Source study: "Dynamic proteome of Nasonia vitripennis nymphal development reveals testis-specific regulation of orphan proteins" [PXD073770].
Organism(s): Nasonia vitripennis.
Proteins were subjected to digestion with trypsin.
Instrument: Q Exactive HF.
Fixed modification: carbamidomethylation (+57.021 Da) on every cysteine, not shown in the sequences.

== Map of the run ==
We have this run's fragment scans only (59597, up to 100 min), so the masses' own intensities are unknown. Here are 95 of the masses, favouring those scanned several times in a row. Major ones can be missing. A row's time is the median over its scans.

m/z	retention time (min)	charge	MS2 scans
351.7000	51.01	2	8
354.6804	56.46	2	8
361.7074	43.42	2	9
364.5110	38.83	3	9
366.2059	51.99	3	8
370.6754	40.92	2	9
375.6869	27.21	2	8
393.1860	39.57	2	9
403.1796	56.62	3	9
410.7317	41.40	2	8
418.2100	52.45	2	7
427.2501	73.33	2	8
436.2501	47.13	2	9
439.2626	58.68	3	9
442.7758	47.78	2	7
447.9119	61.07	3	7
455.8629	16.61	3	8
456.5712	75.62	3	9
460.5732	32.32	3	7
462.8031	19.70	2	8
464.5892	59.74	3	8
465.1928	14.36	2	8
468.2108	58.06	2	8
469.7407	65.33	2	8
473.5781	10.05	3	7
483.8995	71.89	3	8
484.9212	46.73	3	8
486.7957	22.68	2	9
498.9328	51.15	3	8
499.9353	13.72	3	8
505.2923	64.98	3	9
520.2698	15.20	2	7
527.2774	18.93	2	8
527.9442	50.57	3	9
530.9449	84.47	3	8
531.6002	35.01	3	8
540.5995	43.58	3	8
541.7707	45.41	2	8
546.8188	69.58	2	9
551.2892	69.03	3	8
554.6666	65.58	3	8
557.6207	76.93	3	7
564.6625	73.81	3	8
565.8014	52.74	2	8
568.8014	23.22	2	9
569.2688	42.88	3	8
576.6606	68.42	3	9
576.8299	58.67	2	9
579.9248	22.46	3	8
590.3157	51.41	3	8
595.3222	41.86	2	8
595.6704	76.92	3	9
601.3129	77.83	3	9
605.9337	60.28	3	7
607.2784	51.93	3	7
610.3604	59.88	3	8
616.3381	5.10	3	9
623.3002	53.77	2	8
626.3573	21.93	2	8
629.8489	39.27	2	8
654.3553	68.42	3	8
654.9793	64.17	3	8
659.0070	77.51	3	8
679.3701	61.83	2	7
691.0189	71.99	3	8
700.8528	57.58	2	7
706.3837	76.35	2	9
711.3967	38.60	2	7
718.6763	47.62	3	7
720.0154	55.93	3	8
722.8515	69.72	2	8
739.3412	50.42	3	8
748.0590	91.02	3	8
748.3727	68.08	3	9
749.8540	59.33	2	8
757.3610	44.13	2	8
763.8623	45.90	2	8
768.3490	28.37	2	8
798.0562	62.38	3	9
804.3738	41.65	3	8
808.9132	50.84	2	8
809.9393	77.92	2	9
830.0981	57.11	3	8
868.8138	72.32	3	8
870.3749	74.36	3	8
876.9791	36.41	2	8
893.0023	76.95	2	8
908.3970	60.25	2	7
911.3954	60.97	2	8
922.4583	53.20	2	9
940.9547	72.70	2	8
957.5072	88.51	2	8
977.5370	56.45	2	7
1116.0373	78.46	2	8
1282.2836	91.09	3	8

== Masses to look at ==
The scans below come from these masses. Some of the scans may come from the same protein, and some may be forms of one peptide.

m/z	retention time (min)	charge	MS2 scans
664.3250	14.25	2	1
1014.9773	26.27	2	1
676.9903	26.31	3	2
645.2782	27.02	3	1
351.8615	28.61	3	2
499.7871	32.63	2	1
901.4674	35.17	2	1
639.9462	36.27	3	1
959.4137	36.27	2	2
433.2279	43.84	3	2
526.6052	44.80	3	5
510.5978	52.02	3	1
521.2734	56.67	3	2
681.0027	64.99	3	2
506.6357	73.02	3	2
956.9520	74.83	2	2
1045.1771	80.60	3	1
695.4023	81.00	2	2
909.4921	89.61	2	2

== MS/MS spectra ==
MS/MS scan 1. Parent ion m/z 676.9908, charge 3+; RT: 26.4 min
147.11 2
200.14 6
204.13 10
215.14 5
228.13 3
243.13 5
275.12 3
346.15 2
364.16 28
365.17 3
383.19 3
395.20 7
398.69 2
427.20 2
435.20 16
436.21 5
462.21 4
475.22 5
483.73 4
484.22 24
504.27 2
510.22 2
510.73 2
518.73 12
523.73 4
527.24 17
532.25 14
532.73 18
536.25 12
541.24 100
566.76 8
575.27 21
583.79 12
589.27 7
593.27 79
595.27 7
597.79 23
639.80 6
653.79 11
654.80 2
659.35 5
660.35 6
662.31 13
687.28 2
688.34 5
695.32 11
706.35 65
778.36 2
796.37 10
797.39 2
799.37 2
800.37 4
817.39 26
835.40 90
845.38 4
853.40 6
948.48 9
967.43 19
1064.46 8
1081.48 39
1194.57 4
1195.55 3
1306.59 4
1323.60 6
Fragment matches: 147.11 y1, 204.13 y2, 364.16 y3, 435.20 y4, 536.25 y5, 593.27 y6, 706.35 y7, 835.40 y8, 948.48 y9, 395.20 b4, 695.32 b6, 796.37 b7, 398.69 b7^2, 427.20 b8^2, 967.43 b9, 484.22 b9^2, 1081.48 b10, 541.24 b10^2, 1194.57 b11, 597.79 b11^2, 1323.60 b12, 662.31 b12^2, 346.15 y3-18, 688.34 y7-18, 817.39 y8-18, 778.36 b7-18, 475.22 b9-18^2, 1064.46 b10-17, 532.73 b10-17^2, 589.27 b11-17^2, 653.79 b12-17^2, 200.14 int(NI-28), 215.14 int(IE-28), 228.13 int(NI), 243.13 int(IE), 275.12 int(HH)
Match: TGVHHYTGNNIELGTACGK
Reliability: confident
Runners-up: none
From: Large ribosomal subunit protein eL30 (100119002, A0A7M7G547)

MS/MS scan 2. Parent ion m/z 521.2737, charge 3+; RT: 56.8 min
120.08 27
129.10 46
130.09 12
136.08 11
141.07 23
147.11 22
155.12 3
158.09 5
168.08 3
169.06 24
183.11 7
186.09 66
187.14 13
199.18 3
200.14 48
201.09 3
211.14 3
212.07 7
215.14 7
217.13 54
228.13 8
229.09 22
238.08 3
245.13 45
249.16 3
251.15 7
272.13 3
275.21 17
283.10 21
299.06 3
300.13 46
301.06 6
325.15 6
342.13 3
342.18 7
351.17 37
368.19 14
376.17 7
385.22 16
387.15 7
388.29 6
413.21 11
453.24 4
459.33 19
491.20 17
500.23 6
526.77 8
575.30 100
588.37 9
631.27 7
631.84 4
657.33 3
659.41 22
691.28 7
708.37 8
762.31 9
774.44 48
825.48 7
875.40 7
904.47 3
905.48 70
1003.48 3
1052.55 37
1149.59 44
Fragment matches: 147.11 y1, 275.21 y2, 388.29 y3, 459.33 y4, 588.37 y5, 659.41 y6, 774.44 y7, 905.48 y8, 453.24 y8^2, 1052.55 y9, 526.77 y9^2, 1149.59 y10, 575.30 y10^2, 631.84 y11^2, 186.09 b2, 300.13 b3, 413.21 b4, 657.33 b6, 129.10 y1-18, 130.09 y1-17, 168.08 b2-18, 169.06 b2-17, 283.10 b3-17, 158.09 a2, 272.13 a3, 385.22 a4, 200.14 int(NI-28), 201.09 int(AE), 211.14 int(IP), 217.13 int(PF-28), 228.13 int(NI), 229.09 int(NN), 245.13 int(PF), 342.18 int(NNI), 376.17 int(PFM), 387.15 int(DAEA), 491.20 int(PFMD), 691.28 int(PFMDAE), 120.08 immonium F
Match: ANNIPFMDAEALKK
Reliability: confident
Runners-up: none
From: Large ribosomal subunit protein uL1 (100115429, A0A7M7GFF0)

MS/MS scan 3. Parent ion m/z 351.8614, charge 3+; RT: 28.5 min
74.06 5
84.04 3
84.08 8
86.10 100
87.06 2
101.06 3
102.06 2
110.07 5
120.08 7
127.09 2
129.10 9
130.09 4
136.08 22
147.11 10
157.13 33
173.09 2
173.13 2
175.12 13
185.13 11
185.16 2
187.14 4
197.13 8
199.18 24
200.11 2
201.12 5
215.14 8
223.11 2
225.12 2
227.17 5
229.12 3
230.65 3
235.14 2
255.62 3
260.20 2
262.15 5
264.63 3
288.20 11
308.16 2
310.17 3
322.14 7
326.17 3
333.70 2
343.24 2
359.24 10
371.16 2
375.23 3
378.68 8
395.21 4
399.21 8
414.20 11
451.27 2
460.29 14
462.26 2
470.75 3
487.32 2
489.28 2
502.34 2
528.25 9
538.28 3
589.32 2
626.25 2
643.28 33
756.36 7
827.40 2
Fragment matches: 175.12 y1, 262.15 y2, 399.21 y3, 200.11 y3^2, 528.25 y4, 264.63 y4^2, 643.28 y5, 322.14 y5^2, 756.36 y6, 378.68 y6^2, 827.40 y7, 414.20 y7^2, 470.75 y8^2, 227.17 b2, 255.62 y4-18^2, 626.25 y5-17, 199.18 a2, 157.13 int(LA-28), 185.13 int(LA), 201.12 int(ID-28), 229.12 int(ID), 84.04 immonium E-18, 86.10 immonium L/I, 102.06 immonium E, 110.07 immonium H
Match: LLAIDEHSR
Reliability: confident
Runners-up: none
From: Uncharacterized protein (A0A7M7GAI9)

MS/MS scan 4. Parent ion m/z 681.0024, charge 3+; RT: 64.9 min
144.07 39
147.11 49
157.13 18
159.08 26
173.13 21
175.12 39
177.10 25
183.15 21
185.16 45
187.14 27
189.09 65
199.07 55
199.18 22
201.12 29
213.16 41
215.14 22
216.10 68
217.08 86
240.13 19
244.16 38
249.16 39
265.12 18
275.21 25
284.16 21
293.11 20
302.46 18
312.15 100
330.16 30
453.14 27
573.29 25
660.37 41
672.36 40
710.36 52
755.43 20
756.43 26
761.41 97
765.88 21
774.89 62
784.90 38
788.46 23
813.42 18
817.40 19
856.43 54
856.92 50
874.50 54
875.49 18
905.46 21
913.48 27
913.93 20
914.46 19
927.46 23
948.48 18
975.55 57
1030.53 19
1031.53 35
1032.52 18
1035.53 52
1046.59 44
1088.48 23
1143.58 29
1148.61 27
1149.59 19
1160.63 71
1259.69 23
Fragment matches: 147.11 y1, 275.21 y2, 660.37 y6, 761.41 y7, 874.50 y8, 975.55 y9, 1046.59 y10, 1160.63 y11, 1259.69 y12, 710.36 y13^2, 774.89 y14^2, 856.43 y15^2, 217.08 b2, 330.16 b3, 765.88 y14-18^2, 199.07 b2-18, 312.15 b3-18, 189.09 a2, 159.08 int(TG), 187.14 int(TL-28), 215.14 int(TL), 265.12 int(YE-28), 293.11 int(YE), 453.14 int(YEC)
Match: DTLYECVNATITGAQEKK
Reliability: confident
Runners-up: none
From: Large ribosomal subunit protein uL1 (100115429, A0A7M7GFF0)

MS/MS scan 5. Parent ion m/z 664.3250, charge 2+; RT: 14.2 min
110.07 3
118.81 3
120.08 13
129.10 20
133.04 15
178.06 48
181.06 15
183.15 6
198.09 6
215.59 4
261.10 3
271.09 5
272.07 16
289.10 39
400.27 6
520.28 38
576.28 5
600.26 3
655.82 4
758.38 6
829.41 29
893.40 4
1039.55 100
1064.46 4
Fragment matches: 400.27 y3, 758.38 y6, 829.41 y7, 1039.55 y9, 520.28 y9^2, 289.10 b2, 129.10 y1-18, 271.09 b2-18, 272.07 b2-17, 133.04 a1, 261.10 a2, 655.82 precursor-17^2
Match: CQPIAENDRPK
Reliability: probable
Runners-up: none
From: Uncharacterized protein (A0A7M7GAI9)

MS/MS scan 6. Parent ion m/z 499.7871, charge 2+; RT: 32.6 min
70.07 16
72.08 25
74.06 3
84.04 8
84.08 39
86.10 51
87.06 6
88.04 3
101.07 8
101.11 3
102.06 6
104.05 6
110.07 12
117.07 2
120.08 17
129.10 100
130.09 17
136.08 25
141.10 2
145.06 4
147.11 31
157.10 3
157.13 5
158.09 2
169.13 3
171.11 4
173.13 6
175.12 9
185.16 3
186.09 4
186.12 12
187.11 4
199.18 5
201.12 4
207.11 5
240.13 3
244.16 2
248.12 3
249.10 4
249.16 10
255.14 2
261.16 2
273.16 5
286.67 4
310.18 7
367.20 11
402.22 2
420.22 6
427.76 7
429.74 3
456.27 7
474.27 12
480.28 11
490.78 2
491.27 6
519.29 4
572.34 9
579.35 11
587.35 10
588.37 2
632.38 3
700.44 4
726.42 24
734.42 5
Fragment matches: 147.11 y1, 310.18 y2, 367.20 y3, 480.28 y4, 579.35 y5, 726.42 y6, 427.76 y7^2, 456.27 y8^2, 145.06 b2, 273.16 b3, 420.22 b4, 519.29 b5, 632.38 b6, 129.10 y1-18, 130.09 y1-17, 255.14 b3-18, 402.22 b4-18, 117.07 a2, 490.78 precursor-18^2, 491.27 precursor-17^2, 171.11 int(LG), 186.12 int(GK), 72.08 immonium V, 84.08 immonium K-17, 86.10 immonium L/I, 101.11 immonium K, 120.08 immonium F, 136.08 immonium Y
Match: SGKFVLGYK
Reliability: confident
Runners-up: none
From: Large ribosomal subunit protein eL30 (100119002, A0A7M7G547)

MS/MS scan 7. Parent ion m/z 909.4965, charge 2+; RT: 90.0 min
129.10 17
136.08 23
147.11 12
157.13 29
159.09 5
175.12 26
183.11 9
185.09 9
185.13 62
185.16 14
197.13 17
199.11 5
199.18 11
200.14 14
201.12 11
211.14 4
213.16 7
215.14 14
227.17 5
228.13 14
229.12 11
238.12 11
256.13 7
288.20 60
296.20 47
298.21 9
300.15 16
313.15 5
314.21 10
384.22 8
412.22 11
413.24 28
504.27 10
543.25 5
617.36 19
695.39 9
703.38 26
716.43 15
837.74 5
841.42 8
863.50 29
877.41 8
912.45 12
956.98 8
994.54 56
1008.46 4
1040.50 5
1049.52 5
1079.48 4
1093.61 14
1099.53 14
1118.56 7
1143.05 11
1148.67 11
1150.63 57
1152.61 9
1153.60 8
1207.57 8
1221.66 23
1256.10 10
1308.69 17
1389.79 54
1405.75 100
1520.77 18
Fragment matches: 175.12 y1, 288.20 y2, 504.27 y4, 617.36 y5, 716.43 y6, 863.50 y7, 994.54 y8, 1093.61 y9, 1150.63 y10, 1221.66 y11, 1308.69 y12, 1405.75 y13, 703.38 y13^2, 1520.77 y14, 185.13 b2, 298.21 b3, 413.24 b4, 157.13 a2, 185.09 int(PS), 185.16 int(VL-28), 197.13 int(LT-18), 201.12 int(LD-28), 213.16 int(VL), 215.14 int(LT), 228.13 int(AGV), 229.12 int(LD), 238.12 int(PSA-18), 256.13 int(PSA), 296.20 int(VLT-18), 300.15 int(ALD), 313.15 int(PSAG), 314.21 int(VLT), 412.22 int(PSAGV), 543.25 int(PSAGVM)
Match: LALDPSAGVMFVLTDIR
Reliability: confident
Runners-up: none
From: Uncharacterized protein (A0A7M7GAI9)

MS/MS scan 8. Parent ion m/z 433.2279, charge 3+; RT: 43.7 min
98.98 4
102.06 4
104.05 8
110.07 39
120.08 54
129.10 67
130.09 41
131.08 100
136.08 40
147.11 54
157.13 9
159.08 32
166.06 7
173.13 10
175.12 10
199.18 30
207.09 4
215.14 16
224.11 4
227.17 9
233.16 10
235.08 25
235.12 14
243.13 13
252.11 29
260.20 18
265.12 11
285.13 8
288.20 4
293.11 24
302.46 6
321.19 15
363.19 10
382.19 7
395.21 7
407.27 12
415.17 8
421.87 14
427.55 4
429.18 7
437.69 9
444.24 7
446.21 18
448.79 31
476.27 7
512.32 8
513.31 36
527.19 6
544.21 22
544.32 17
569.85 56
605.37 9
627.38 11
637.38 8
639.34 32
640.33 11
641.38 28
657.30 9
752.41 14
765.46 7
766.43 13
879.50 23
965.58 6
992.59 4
Fragment matches: 147.11 y1, 260.20 y2, 407.27 y3, 544.32 y4, 641.38 y5, 321.19 y5^2, 395.21 y9^3, 252.11 b2, 415.17 b3, 544.21 b4, 657.30 b5, 446.21 b7^2, 129.10 y1-18, 130.09 y1-17, 235.08 b2-17, 527.19 b4-17, 437.69 b7-17^2, 224.11 a2, 427.55 precursor-17^3, 382.19 int(PHF), 102.06 immonium E, 110.07 immonium H, 120.08 immonium F, 136.08 immonium Y
Match: NHYELPHFIK
Reliability: confident
Runners-up: none
From: Uncharacterized protein (A0A7M7GAI9)

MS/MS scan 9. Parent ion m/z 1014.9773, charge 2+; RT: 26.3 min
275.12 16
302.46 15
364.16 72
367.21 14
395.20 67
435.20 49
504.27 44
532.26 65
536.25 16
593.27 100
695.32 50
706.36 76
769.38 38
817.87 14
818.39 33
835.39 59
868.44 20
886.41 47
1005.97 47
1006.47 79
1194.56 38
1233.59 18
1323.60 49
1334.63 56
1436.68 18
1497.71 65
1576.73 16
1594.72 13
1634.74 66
The same neutral mass as scan 1, in a different charge state and at about the same time. Shared peaks include that scan's b11, b12, y3, y4, y5, y6, y7 and y8.
Fragment matches: 364.16 y3, 435.20 y4, 536.25 y5, 593.27 y6, 706.36 y7, 835.39 y8, 1233.59 y12, 1334.63 y13, 1497.71 y14, 1634.74 y15, 817.87 y15^2, 886.41 y16^2, 395.20 b4, 532.26 b5, 695.32 b6, 1194.56 b11, 1323.60 b12, 1436.68 b13, 1594.72 b15, 1576.73 b15-18, 504.27 a5, 1005.97 precursor-18^2, 1006.47 precursor-17^2, 275.12 int(HH)
Match: TGVHHYTGNNIELGTACGK
Reliability: confident
Runners-up: none
From: Large ribosomal subunit protein eL30 (100119002, A0A7M7G547)

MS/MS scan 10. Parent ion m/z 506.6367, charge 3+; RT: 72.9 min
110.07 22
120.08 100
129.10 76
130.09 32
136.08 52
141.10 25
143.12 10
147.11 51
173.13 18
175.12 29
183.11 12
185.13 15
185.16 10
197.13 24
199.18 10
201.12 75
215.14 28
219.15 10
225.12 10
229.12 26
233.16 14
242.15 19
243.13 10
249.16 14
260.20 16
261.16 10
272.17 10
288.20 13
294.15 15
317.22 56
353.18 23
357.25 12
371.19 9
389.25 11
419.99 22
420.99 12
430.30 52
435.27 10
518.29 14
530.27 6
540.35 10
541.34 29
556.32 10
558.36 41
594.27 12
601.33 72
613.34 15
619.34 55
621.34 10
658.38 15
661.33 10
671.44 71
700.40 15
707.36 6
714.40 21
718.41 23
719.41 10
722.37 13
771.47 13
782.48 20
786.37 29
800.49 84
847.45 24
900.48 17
Fragment matches: 147.11 y1, 260.20 y2, 317.22 y3, 430.30 y4, 558.36 y5, 671.44 y6, 800.49 y7, 389.25 b3, 518.29 b4, 619.34 b5, 718.41 b6, 847.45 b7, 129.10 y1-18, 130.09 y1-17, 541.34 y5-17, 782.48 y7-18, 556.32 y10-18^2, 700.40 b6-18, 621.34 b11-17^2, 173.13 int(TV-28), 183.11 int(TV-18), 201.12 int(TV), 215.14 int(LE-28), 225.12 int(LE-18), 229.12 int(VE), 233.16 int(FL-28), 242.15 int(LQ), 243.13 int(LE), 261.16 int(FL), 353.18 int(ELQ-18), 371.19 int(ELQ), 120.08 immonium F
Match: KFLETVELQIGLK
Reliability: confident
Runners-up: none
From: Large ribosomal subunit protein uL1 (100115429, A0A7M7GFF0)

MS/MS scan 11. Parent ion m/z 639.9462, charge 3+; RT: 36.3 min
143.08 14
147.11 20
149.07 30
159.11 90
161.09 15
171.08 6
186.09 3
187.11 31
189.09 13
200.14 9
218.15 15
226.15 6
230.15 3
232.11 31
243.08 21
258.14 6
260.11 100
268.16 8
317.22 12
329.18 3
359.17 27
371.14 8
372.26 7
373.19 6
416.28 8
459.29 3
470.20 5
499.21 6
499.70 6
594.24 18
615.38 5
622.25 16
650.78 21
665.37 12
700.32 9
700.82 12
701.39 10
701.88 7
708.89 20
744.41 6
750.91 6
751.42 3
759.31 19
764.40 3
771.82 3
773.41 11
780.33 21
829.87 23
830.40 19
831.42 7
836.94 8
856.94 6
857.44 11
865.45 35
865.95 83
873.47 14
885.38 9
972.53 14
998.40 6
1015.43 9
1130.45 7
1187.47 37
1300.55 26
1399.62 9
Fragment matches: 147.11 y1, 218.15 y2, 622.25 y5, 759.31 y6, 1015.43 y8, 1130.45 y9, 1187.47 y10, 594.24 y10^2, 1300.55 y11, 650.78 y11^2, 1399.62 y12, 700.32 y12^2, 780.33 y13^2, 829.87 y14^2, 260.11 b2, 359.17 b3, 200.14 y2-18, 329.18 y3-18, 998.40 y8-17, 499.21 y8-18^2, 499.70 y8-17^2, 771.82 y13-17^2, 243.08 b2-17, 232.11 a2, 373.19 int(CVL), 700.82 y12^2 13C
Match: MQVCVLGDQQHCDEAK
Reliability: confident
Runners-up: none
From: Large ribosomal subunit protein uL1 (100115429, A0A7M7GFF0)
Looks chimeric with: SVANESGATKVEEAQVGLK, 3+, precursor 639.67. Ions: 187.11 b2, 258.14 b3, 317.22 y3, 416.28 y4, 615.38 y6, 873.47 y8, 972.53 y9

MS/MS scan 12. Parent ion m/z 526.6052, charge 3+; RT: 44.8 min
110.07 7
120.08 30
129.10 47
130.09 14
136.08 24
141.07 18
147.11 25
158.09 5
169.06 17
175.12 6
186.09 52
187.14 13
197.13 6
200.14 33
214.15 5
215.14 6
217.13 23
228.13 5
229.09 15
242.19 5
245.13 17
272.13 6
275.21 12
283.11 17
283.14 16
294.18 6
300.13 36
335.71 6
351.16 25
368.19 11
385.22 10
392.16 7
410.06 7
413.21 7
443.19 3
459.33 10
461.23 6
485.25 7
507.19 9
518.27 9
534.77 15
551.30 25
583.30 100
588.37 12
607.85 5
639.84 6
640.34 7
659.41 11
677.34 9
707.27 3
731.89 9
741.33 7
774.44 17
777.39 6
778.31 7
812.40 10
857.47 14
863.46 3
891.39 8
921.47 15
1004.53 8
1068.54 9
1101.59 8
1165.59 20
Against scan 2, this peptide measures about 15.99 Da heavier. Recurring here: scan 2's b3, b4, y1, y2, y4, y5, y6 and y7. Shifted by that mass, divided by the ion's charge: scan 2's y8 to 921.47, y8^2 to 461.23, y9 to 1068.54, y9^2 to 534.77, y10 to 1165.59.
Fragment matches: 147.11 y1, 275.21 y2, 459.33 y4, 588.37 y5, 659.41 y6, 774.44 y7, 921.47 y8, 461.23 y8^2, 1068.54 y9, 534.77 y9^2, 1165.59 y10, 583.30 y10^2, 639.84 y11^2, 186.09 b2, 300.13 b3, 413.21 b4, 129.10 y1-18, 130.09 y1-17, 857.47 y8-64, 1004.53 y9-64, 1101.59 y10-64, 551.30 y10-64^2, 607.85 y11-64^2, 169.06 b2-17, 158.09 a2, 272.13 a3, 385.22 a4, 200.14 int(NI-28), 217.13 int(PF-28), 228.13 int(NI), 229.09 int(NN), 242.19 int(LK), 245.13 int(PF), 392.16 int(PFM(+15.99)), 507.19 int(PFM(+15.99)D), 707.27 int(PFM(+15.99)DAE), 120.08 immonium F, 640.34 y11^2 13C
Match: ANNIPFM(+15.99)DAEALKK
Reliability: confident
Runners-up: none
From: Large ribosomal subunit protein uL1 (100115429, A0A7M7GFF0)

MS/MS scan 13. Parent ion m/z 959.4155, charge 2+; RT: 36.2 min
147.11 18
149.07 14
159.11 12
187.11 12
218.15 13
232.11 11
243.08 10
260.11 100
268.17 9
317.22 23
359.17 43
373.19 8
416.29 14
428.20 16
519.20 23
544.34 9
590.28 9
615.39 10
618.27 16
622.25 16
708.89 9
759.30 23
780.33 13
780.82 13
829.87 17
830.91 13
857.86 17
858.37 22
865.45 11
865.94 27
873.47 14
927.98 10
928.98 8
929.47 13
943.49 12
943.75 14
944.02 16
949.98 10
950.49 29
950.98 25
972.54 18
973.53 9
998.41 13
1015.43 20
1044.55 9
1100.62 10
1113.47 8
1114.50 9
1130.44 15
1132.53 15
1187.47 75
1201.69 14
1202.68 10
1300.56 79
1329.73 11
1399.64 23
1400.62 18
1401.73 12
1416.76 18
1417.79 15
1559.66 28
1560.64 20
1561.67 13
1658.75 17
Same neutral mass as scan 11, in a different charge state and at about the same time. The peaks in common include scan 11's y6, y8, y9, y10, y11, y12, y13^2 and y14^2.
Fragment matches: 147.11 y1, 218.15 y2, 622.25 y5, 759.30 y6, 1015.43 y8, 1130.44 y9, 1187.47 y10, 1300.56 y11, 1399.64 y12, 1559.66 y13, 780.33 y13^2, 1658.75 y14, 829.87 y14^2, 260.11 b2, 359.17 b3, 519.20 b4, 618.27 b5, 998.41 y8-17, 243.08 b2-17, 232.11 a2, 590.28 a5, 373.19 int(CVL)
Match: MQVCVLGDQQHCDEAK
Reliability: confident
Runners-up: none
From: Large ribosomal subunit protein uL1 (100115429, A0A7M7GFF0)

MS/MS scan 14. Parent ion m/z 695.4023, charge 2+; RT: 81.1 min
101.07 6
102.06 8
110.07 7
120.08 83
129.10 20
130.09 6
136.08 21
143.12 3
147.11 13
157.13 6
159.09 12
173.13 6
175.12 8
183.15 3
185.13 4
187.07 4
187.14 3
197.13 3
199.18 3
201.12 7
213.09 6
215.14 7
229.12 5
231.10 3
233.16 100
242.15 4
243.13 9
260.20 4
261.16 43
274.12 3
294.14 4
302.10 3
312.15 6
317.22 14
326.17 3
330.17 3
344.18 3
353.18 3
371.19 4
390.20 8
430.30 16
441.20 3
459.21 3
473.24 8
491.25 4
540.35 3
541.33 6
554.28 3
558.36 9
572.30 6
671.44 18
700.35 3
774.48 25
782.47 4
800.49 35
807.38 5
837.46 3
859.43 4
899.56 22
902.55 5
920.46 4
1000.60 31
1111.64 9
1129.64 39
Compared with scan 10, this peptide measures about 128.10 Da lighter. Shared peaks include scan 10's y1, y2, y3, y4, y5, y6 and y7. Moved by the same mass: scan 10's b3 to 261.16 (b2 here), b4 to 390.20 (b3 here), b5 to 491.25 (b4 here).
Fragment matches: 147.11 y1, 260.20 y2, 317.22 y3, 430.30 y4, 558.36 y5, 671.44 y6, 800.49 y7, 899.56 y8, 1000.60 y9, 1129.64 y10, 261.16 b2, 390.20 b3, 491.25 b4, 129.10 y1-18, 130.09 y1-17, 541.33 y5-17, 782.47 y7-18, 1111.64 y10-18, 473.24 b4-18, 572.30 b5-18, 233.16 a2, 173.13 int(TV-28), 201.12 int(TV), 213.09 int(ET-18), 215.14 int(LE-28), 229.12 int(VE), 231.10 int(ET), 242.15 int(LQ), 243.13 int(LE), 312.15 int(ETV-18), 326.17 int(LET-18), 330.17 int(ETV), 344.18 int(LET), 353.18 int(ELQ-18), 371.19 int(ELQ), 459.21 int(ETVE), 101.07 immonium Q, 102.06 immonium E, 120.08 immonium F
Match: FLETVELQIGLK
Reliability: confident
Runners-up: none
From: Large ribosomal subunit protein uL1 (100115429, A0A7M7GFF0)

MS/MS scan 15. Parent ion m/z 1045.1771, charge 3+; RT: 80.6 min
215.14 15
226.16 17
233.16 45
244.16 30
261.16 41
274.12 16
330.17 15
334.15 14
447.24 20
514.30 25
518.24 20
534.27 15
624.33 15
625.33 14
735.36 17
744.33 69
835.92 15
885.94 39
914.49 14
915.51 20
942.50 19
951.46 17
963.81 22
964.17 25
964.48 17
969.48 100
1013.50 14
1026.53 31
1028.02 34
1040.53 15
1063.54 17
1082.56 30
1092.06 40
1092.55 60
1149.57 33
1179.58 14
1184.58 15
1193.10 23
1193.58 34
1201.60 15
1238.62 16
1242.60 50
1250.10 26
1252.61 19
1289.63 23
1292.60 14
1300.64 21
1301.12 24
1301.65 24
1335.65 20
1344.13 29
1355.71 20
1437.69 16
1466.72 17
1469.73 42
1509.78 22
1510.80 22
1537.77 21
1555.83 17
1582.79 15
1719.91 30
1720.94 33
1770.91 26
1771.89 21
Fragment matches: 244.16 y2, 518.24 y5, 744.33 y7, 969.48 y9, 1082.56 y10, 1242.60 y11, 1469.73 y13, 735.36 y13^2, 1582.79 y14, 1770.91 y16, 885.94 y16^2, 942.50 y17^2, 1028.02 y19^2, 1063.54 y20^2, 1092.06 y21^2, 1149.57 y22^2, 1193.10 y23^2, 1250.10 y24^2, 1300.64 y25^2, 1344.13 y26^2, 261.16 b2, 447.24 b3, 534.27 b4, 226.16 y2-18, 951.46 y9-18, 1184.58 y23-17^2, 1335.65 y26-17^2, 233.16 a2, 215.14 int(IT), 274.12 int(WS), 334.15 int(FW), 1092.55 y21^2 13C
Match: LFWSTNSDGANGITSINLCLPKPEGGCPK
Reliability: confident
Runners-up: none
From: Uncharacterized protein (A0A7M7GAI9)

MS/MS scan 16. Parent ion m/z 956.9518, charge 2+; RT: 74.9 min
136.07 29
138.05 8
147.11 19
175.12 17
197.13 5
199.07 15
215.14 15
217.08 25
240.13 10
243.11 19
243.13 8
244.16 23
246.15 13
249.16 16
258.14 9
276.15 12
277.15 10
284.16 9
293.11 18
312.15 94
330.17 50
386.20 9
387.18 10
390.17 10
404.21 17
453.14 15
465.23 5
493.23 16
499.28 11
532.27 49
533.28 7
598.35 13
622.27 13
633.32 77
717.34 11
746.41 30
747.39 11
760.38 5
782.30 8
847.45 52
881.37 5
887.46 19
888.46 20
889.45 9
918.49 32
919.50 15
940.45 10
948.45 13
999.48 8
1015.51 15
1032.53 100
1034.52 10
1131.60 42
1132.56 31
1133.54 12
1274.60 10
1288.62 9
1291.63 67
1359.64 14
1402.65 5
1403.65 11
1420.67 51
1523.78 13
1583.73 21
Compared with scan 4, this peptide measures about 128.10 Da lighter. The peaks in common include that scan's b2, b3 and y1. Moved by the same mass: scan 4's y6 to 532.27 (y5 here), y7 to 633.32 (y6 here), y8 to 746.41 (y7 here), y9 to 847.45 (y8 here), y10 to 918.49 (y9 here).
Fragment matches: 147.11 y1, 276.15 y2, 404.21 y3, 532.27 y5, 633.32 y6, 746.41 y7, 847.45 y8, 918.49 y9, 1032.53 y10, 1131.60 y11, 1291.63 y12, 1420.67 y13, 1583.73 y14, 217.08 b2, 330.17 b3, 493.23 b4, 622.27 b5, 782.30 b6, 881.37 b7, 258.14 y2-18, 386.20 y3-18, 387.18 y3-17, 1015.51 y10-17, 1274.60 y12-17, 1402.65 y13-18, 1403.65 y13-17, 199.07 b2-18, 312.15 b3-18, 465.23 a4, 197.13 int(TL-18), 215.14 int(TL), 249.16 int(LY-28), 277.15 int(LY), 293.11 int(YE), 453.14 int(YEC), 136.07 immonium Y
Match: DTLYECVNATITGAQEK
Reliability: confident
Runners-up: none
From: Large ribosomal subunit protein uL1 (100115429, A0A7M7GFF0)

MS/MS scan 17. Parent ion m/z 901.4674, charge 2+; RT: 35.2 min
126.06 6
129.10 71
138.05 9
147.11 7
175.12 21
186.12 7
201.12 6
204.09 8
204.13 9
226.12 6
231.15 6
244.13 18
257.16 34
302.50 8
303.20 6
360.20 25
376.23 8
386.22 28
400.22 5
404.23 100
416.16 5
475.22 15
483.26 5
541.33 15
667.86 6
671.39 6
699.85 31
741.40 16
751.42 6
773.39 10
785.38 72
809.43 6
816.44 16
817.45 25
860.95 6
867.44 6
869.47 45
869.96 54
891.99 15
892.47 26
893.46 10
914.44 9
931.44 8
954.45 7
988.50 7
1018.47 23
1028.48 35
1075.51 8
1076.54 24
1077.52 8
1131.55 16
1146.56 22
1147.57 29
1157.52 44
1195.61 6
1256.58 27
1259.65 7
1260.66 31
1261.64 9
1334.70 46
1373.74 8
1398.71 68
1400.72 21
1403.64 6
Fragment matches: 147.11 y1, 204.13 y2, 303.20 y3, 931.44 y8, 1018.47 y9, 1131.55 y10, 1398.71 y13, 699.85 y13^2, 773.39 y14^2, 257.16 b3, 404.23 b4, 671.39 b7, 129.10 y1-18, 186.12 y2-18, 667.86 y13-64^2, 741.40 y14-64^2, 386.22 b4-18, 1334.70 b13-18, 376.23 a4, 869.47 precursor-64^2, 892.47 precursor-18^2
Match: AGKFPGLLSHQESM(+15.99)VGK
Reliability: confident
Runners-up: none
From: Large ribosomal subunit protein uL1 (100115429, A0A7M7GFF0)
Looks chimeric with: LSAGAM(+15.99)VENEPNVDGQR, 2+, precursor 901.92. Ions: 175.12 y1, 201.12 b2, 360.20 y3, 400.22 b5, 475.22 y4, 785.38 y7, 914.44 y8, 1028.48 y9, 1157.52 y10, 1256.58 y11

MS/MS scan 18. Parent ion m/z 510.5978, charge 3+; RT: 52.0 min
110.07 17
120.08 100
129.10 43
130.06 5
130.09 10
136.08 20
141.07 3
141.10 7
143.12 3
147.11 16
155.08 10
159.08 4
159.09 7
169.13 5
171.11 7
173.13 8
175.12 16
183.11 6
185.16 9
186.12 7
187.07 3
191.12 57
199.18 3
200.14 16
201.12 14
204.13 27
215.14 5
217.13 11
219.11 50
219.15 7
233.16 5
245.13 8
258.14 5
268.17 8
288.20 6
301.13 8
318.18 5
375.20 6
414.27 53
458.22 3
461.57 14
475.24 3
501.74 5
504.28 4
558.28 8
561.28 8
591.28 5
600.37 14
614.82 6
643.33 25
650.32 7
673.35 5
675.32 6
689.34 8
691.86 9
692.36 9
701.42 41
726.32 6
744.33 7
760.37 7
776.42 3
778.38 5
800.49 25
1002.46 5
Fragment matches: 147.11 y1, 204.13 y2, 650.32 y6, 778.38 y7, 458.22 y8^2, 1002.46 y9, 501.74 y9^2, 558.28 y10^2, 614.82 y11^2, 643.33 y12^2, 691.86 y13^2, 461.57 y13^3, 245.13 b2, 129.10 y1-18, 130.09 y1-17, 186.12 y2-18, 760.37 y7-18, 217.13 a2, 268.17 int(PGL), 110.07 immonium H, 120.08 immonium F, 692.36 y13^2 13C
Match: FPGLLSHQESMVGK
Reliability: confident
Runners-up: none
From: Large ribosomal subunit protein uL1 (100115429, A0A7M7GFF0)
Looks chimeric with: AFVTSVPIGK, 2+, precursor 509.80. Ions: 219.11 b2, 318.18 b3, 414.27 y4, 600.37 y6, 701.42 y7, 800.49 y8

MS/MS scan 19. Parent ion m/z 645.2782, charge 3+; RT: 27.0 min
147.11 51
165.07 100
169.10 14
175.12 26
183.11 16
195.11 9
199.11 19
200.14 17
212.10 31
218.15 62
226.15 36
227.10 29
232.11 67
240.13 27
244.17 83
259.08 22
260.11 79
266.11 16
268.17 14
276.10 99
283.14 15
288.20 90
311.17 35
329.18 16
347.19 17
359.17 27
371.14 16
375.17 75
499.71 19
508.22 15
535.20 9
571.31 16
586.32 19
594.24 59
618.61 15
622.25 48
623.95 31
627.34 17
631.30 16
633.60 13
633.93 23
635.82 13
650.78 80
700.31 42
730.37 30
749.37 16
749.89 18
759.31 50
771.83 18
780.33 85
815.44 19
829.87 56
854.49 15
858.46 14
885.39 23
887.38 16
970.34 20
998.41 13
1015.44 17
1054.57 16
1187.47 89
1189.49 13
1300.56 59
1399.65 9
Against scan 11, the neutral mass is about 16.00 Da heavier. Shared peaks include scan 11's y10, y10^2, y11, y11^2, y12, y12^2, y13^2 and y14^2. Moved by the same mass: that scan's b2 to 276.10, b3 to 375.17.
Fragment matches: 147.11 y1, 218.15 y2, 347.19 y3, 622.25 y5, 759.31 y6, 887.38 y7, 1015.44 y8, 508.22 y8^2, 1187.47 y10, 594.24 y10^2, 1300.56 y11, 650.78 y11^2, 1399.65 y12, 700.31 y12^2, 780.33 y13^2, 829.87 y14^2, 276.10 b2, 375.17 b3, 535.20 b4, 200.14 y2-18, 329.18 y3-18, 998.41 y8-17, 499.71 y8-17^2, 771.83 y13-17^2, 885.39 y15-17^2, 212.10 b2-64, 259.08 b2-17, 311.17 b3-64, 232.11 int(VC-28), 260.11 int(VC), 359.17 int(VCV)
Match: M(+15.99)QVCVLGDQQHCDEAK
Reliability: confident
Runners-up: none
From: Large ribosomal subunit protein uL1 (100115429, A0A7M7GFF0)

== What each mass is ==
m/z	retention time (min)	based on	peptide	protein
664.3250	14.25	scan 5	CQPIAENDRPK	Uncharacterized protein (A0A7M7GAI9)
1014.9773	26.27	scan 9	TGVHHYTGNNIELGTACGK	Large ribosomal subunit protein eL30 (A0A7M7G547)
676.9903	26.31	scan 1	TGVHHYTGNNIELGTACGK	Large ribosomal subunit protein eL30 (A0A7M7G547)
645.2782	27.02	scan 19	M(+15.99)QVCVLGDQQHCDEAK	Large ribosomal subunit protein uL1 (A0A7M7GFF0)
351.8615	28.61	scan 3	LLAIDEHSR	Uncharacterized protein (A0A7M7GAI9)
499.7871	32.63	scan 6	SGKFVLGYK	Large ribosomal subunit protein eL30 (A0A7M7G547)
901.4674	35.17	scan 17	AGKFPGLLSHQESM(+15.99)VGK	Large ribosomal subunit protein uL1 (A0A7M7GFF0)
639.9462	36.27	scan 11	MQVCVLGDQQHCDEAK	Large ribosomal subunit protein uL1 (A0A7M7GFF0)
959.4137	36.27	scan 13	MQVCVLGDQQHCDEAK	Large ribosomal subunit protein uL1 (A0A7M7GFF0)
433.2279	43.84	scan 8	NHYELPHFIK	Uncharacterized protein (A0A7M7GAI9)
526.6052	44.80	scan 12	ANNIPFM(+15.99)DAEALKK	Large ribosomal subunit protein uL1 (A0A7M7GFF0)
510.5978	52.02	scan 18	FPGLLSHQESMVGK	Large ribosomal subunit protein uL1 (A0A7M7GFF0)
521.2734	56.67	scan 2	ANNIPFMDAEALKK	Large ribosomal subunit protein uL1 (A0A7M7GFF0)
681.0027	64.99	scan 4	DTLYECVNATITGAQEKK	Large ribosomal subunit protein uL1 (A0A7M7GFF0)
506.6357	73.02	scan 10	KFLETVELQIGLK	Large ribosomal subunit protein uL1 (A0A7M7GFF0)
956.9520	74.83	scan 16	DTLYECVNATITGAQEK	Large ribosomal subunit protein uL1 (A0A7M7GFF0)
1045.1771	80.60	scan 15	LFWSTNSDGANGITSINLCLPKPEGGCPK	Uncharacterized protein (A0A7M7GAI9)
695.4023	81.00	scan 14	FLETVELQIGLK	Large ribosomal subunit protein uL1 (A0A7M7GFF0)
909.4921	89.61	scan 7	LALDPSAGVMFVLTDIR	Uncharacterized protein (A0A7M7GAI9)

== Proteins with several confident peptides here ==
- Scans 1, 6 and 9: 2 peptides of Large ribosomal subunit protein eL30 (100119002, A0A7M7G547). These scans cover residues 24-32 and 69-87 of its 114 residues.
- Scans 2, 4, 10, 11, 12, 13, 14, 16, 17, 18 and 19: 8 peptides of Large ribosomal subunit protein uL1 (100115429, A0A7M7GFF0). These scans cover residues 8-25, 27-39, 63-92 and 131-147 of its 217 residues.
- Scans 3, 5, 7, 8 and 15: 5 peptides of Uncharacterized protein (A0A7M7GAI9). These scans cover residues 100-108, 200-216, 295-323, 331-340 and 396-406 of its 440 residues.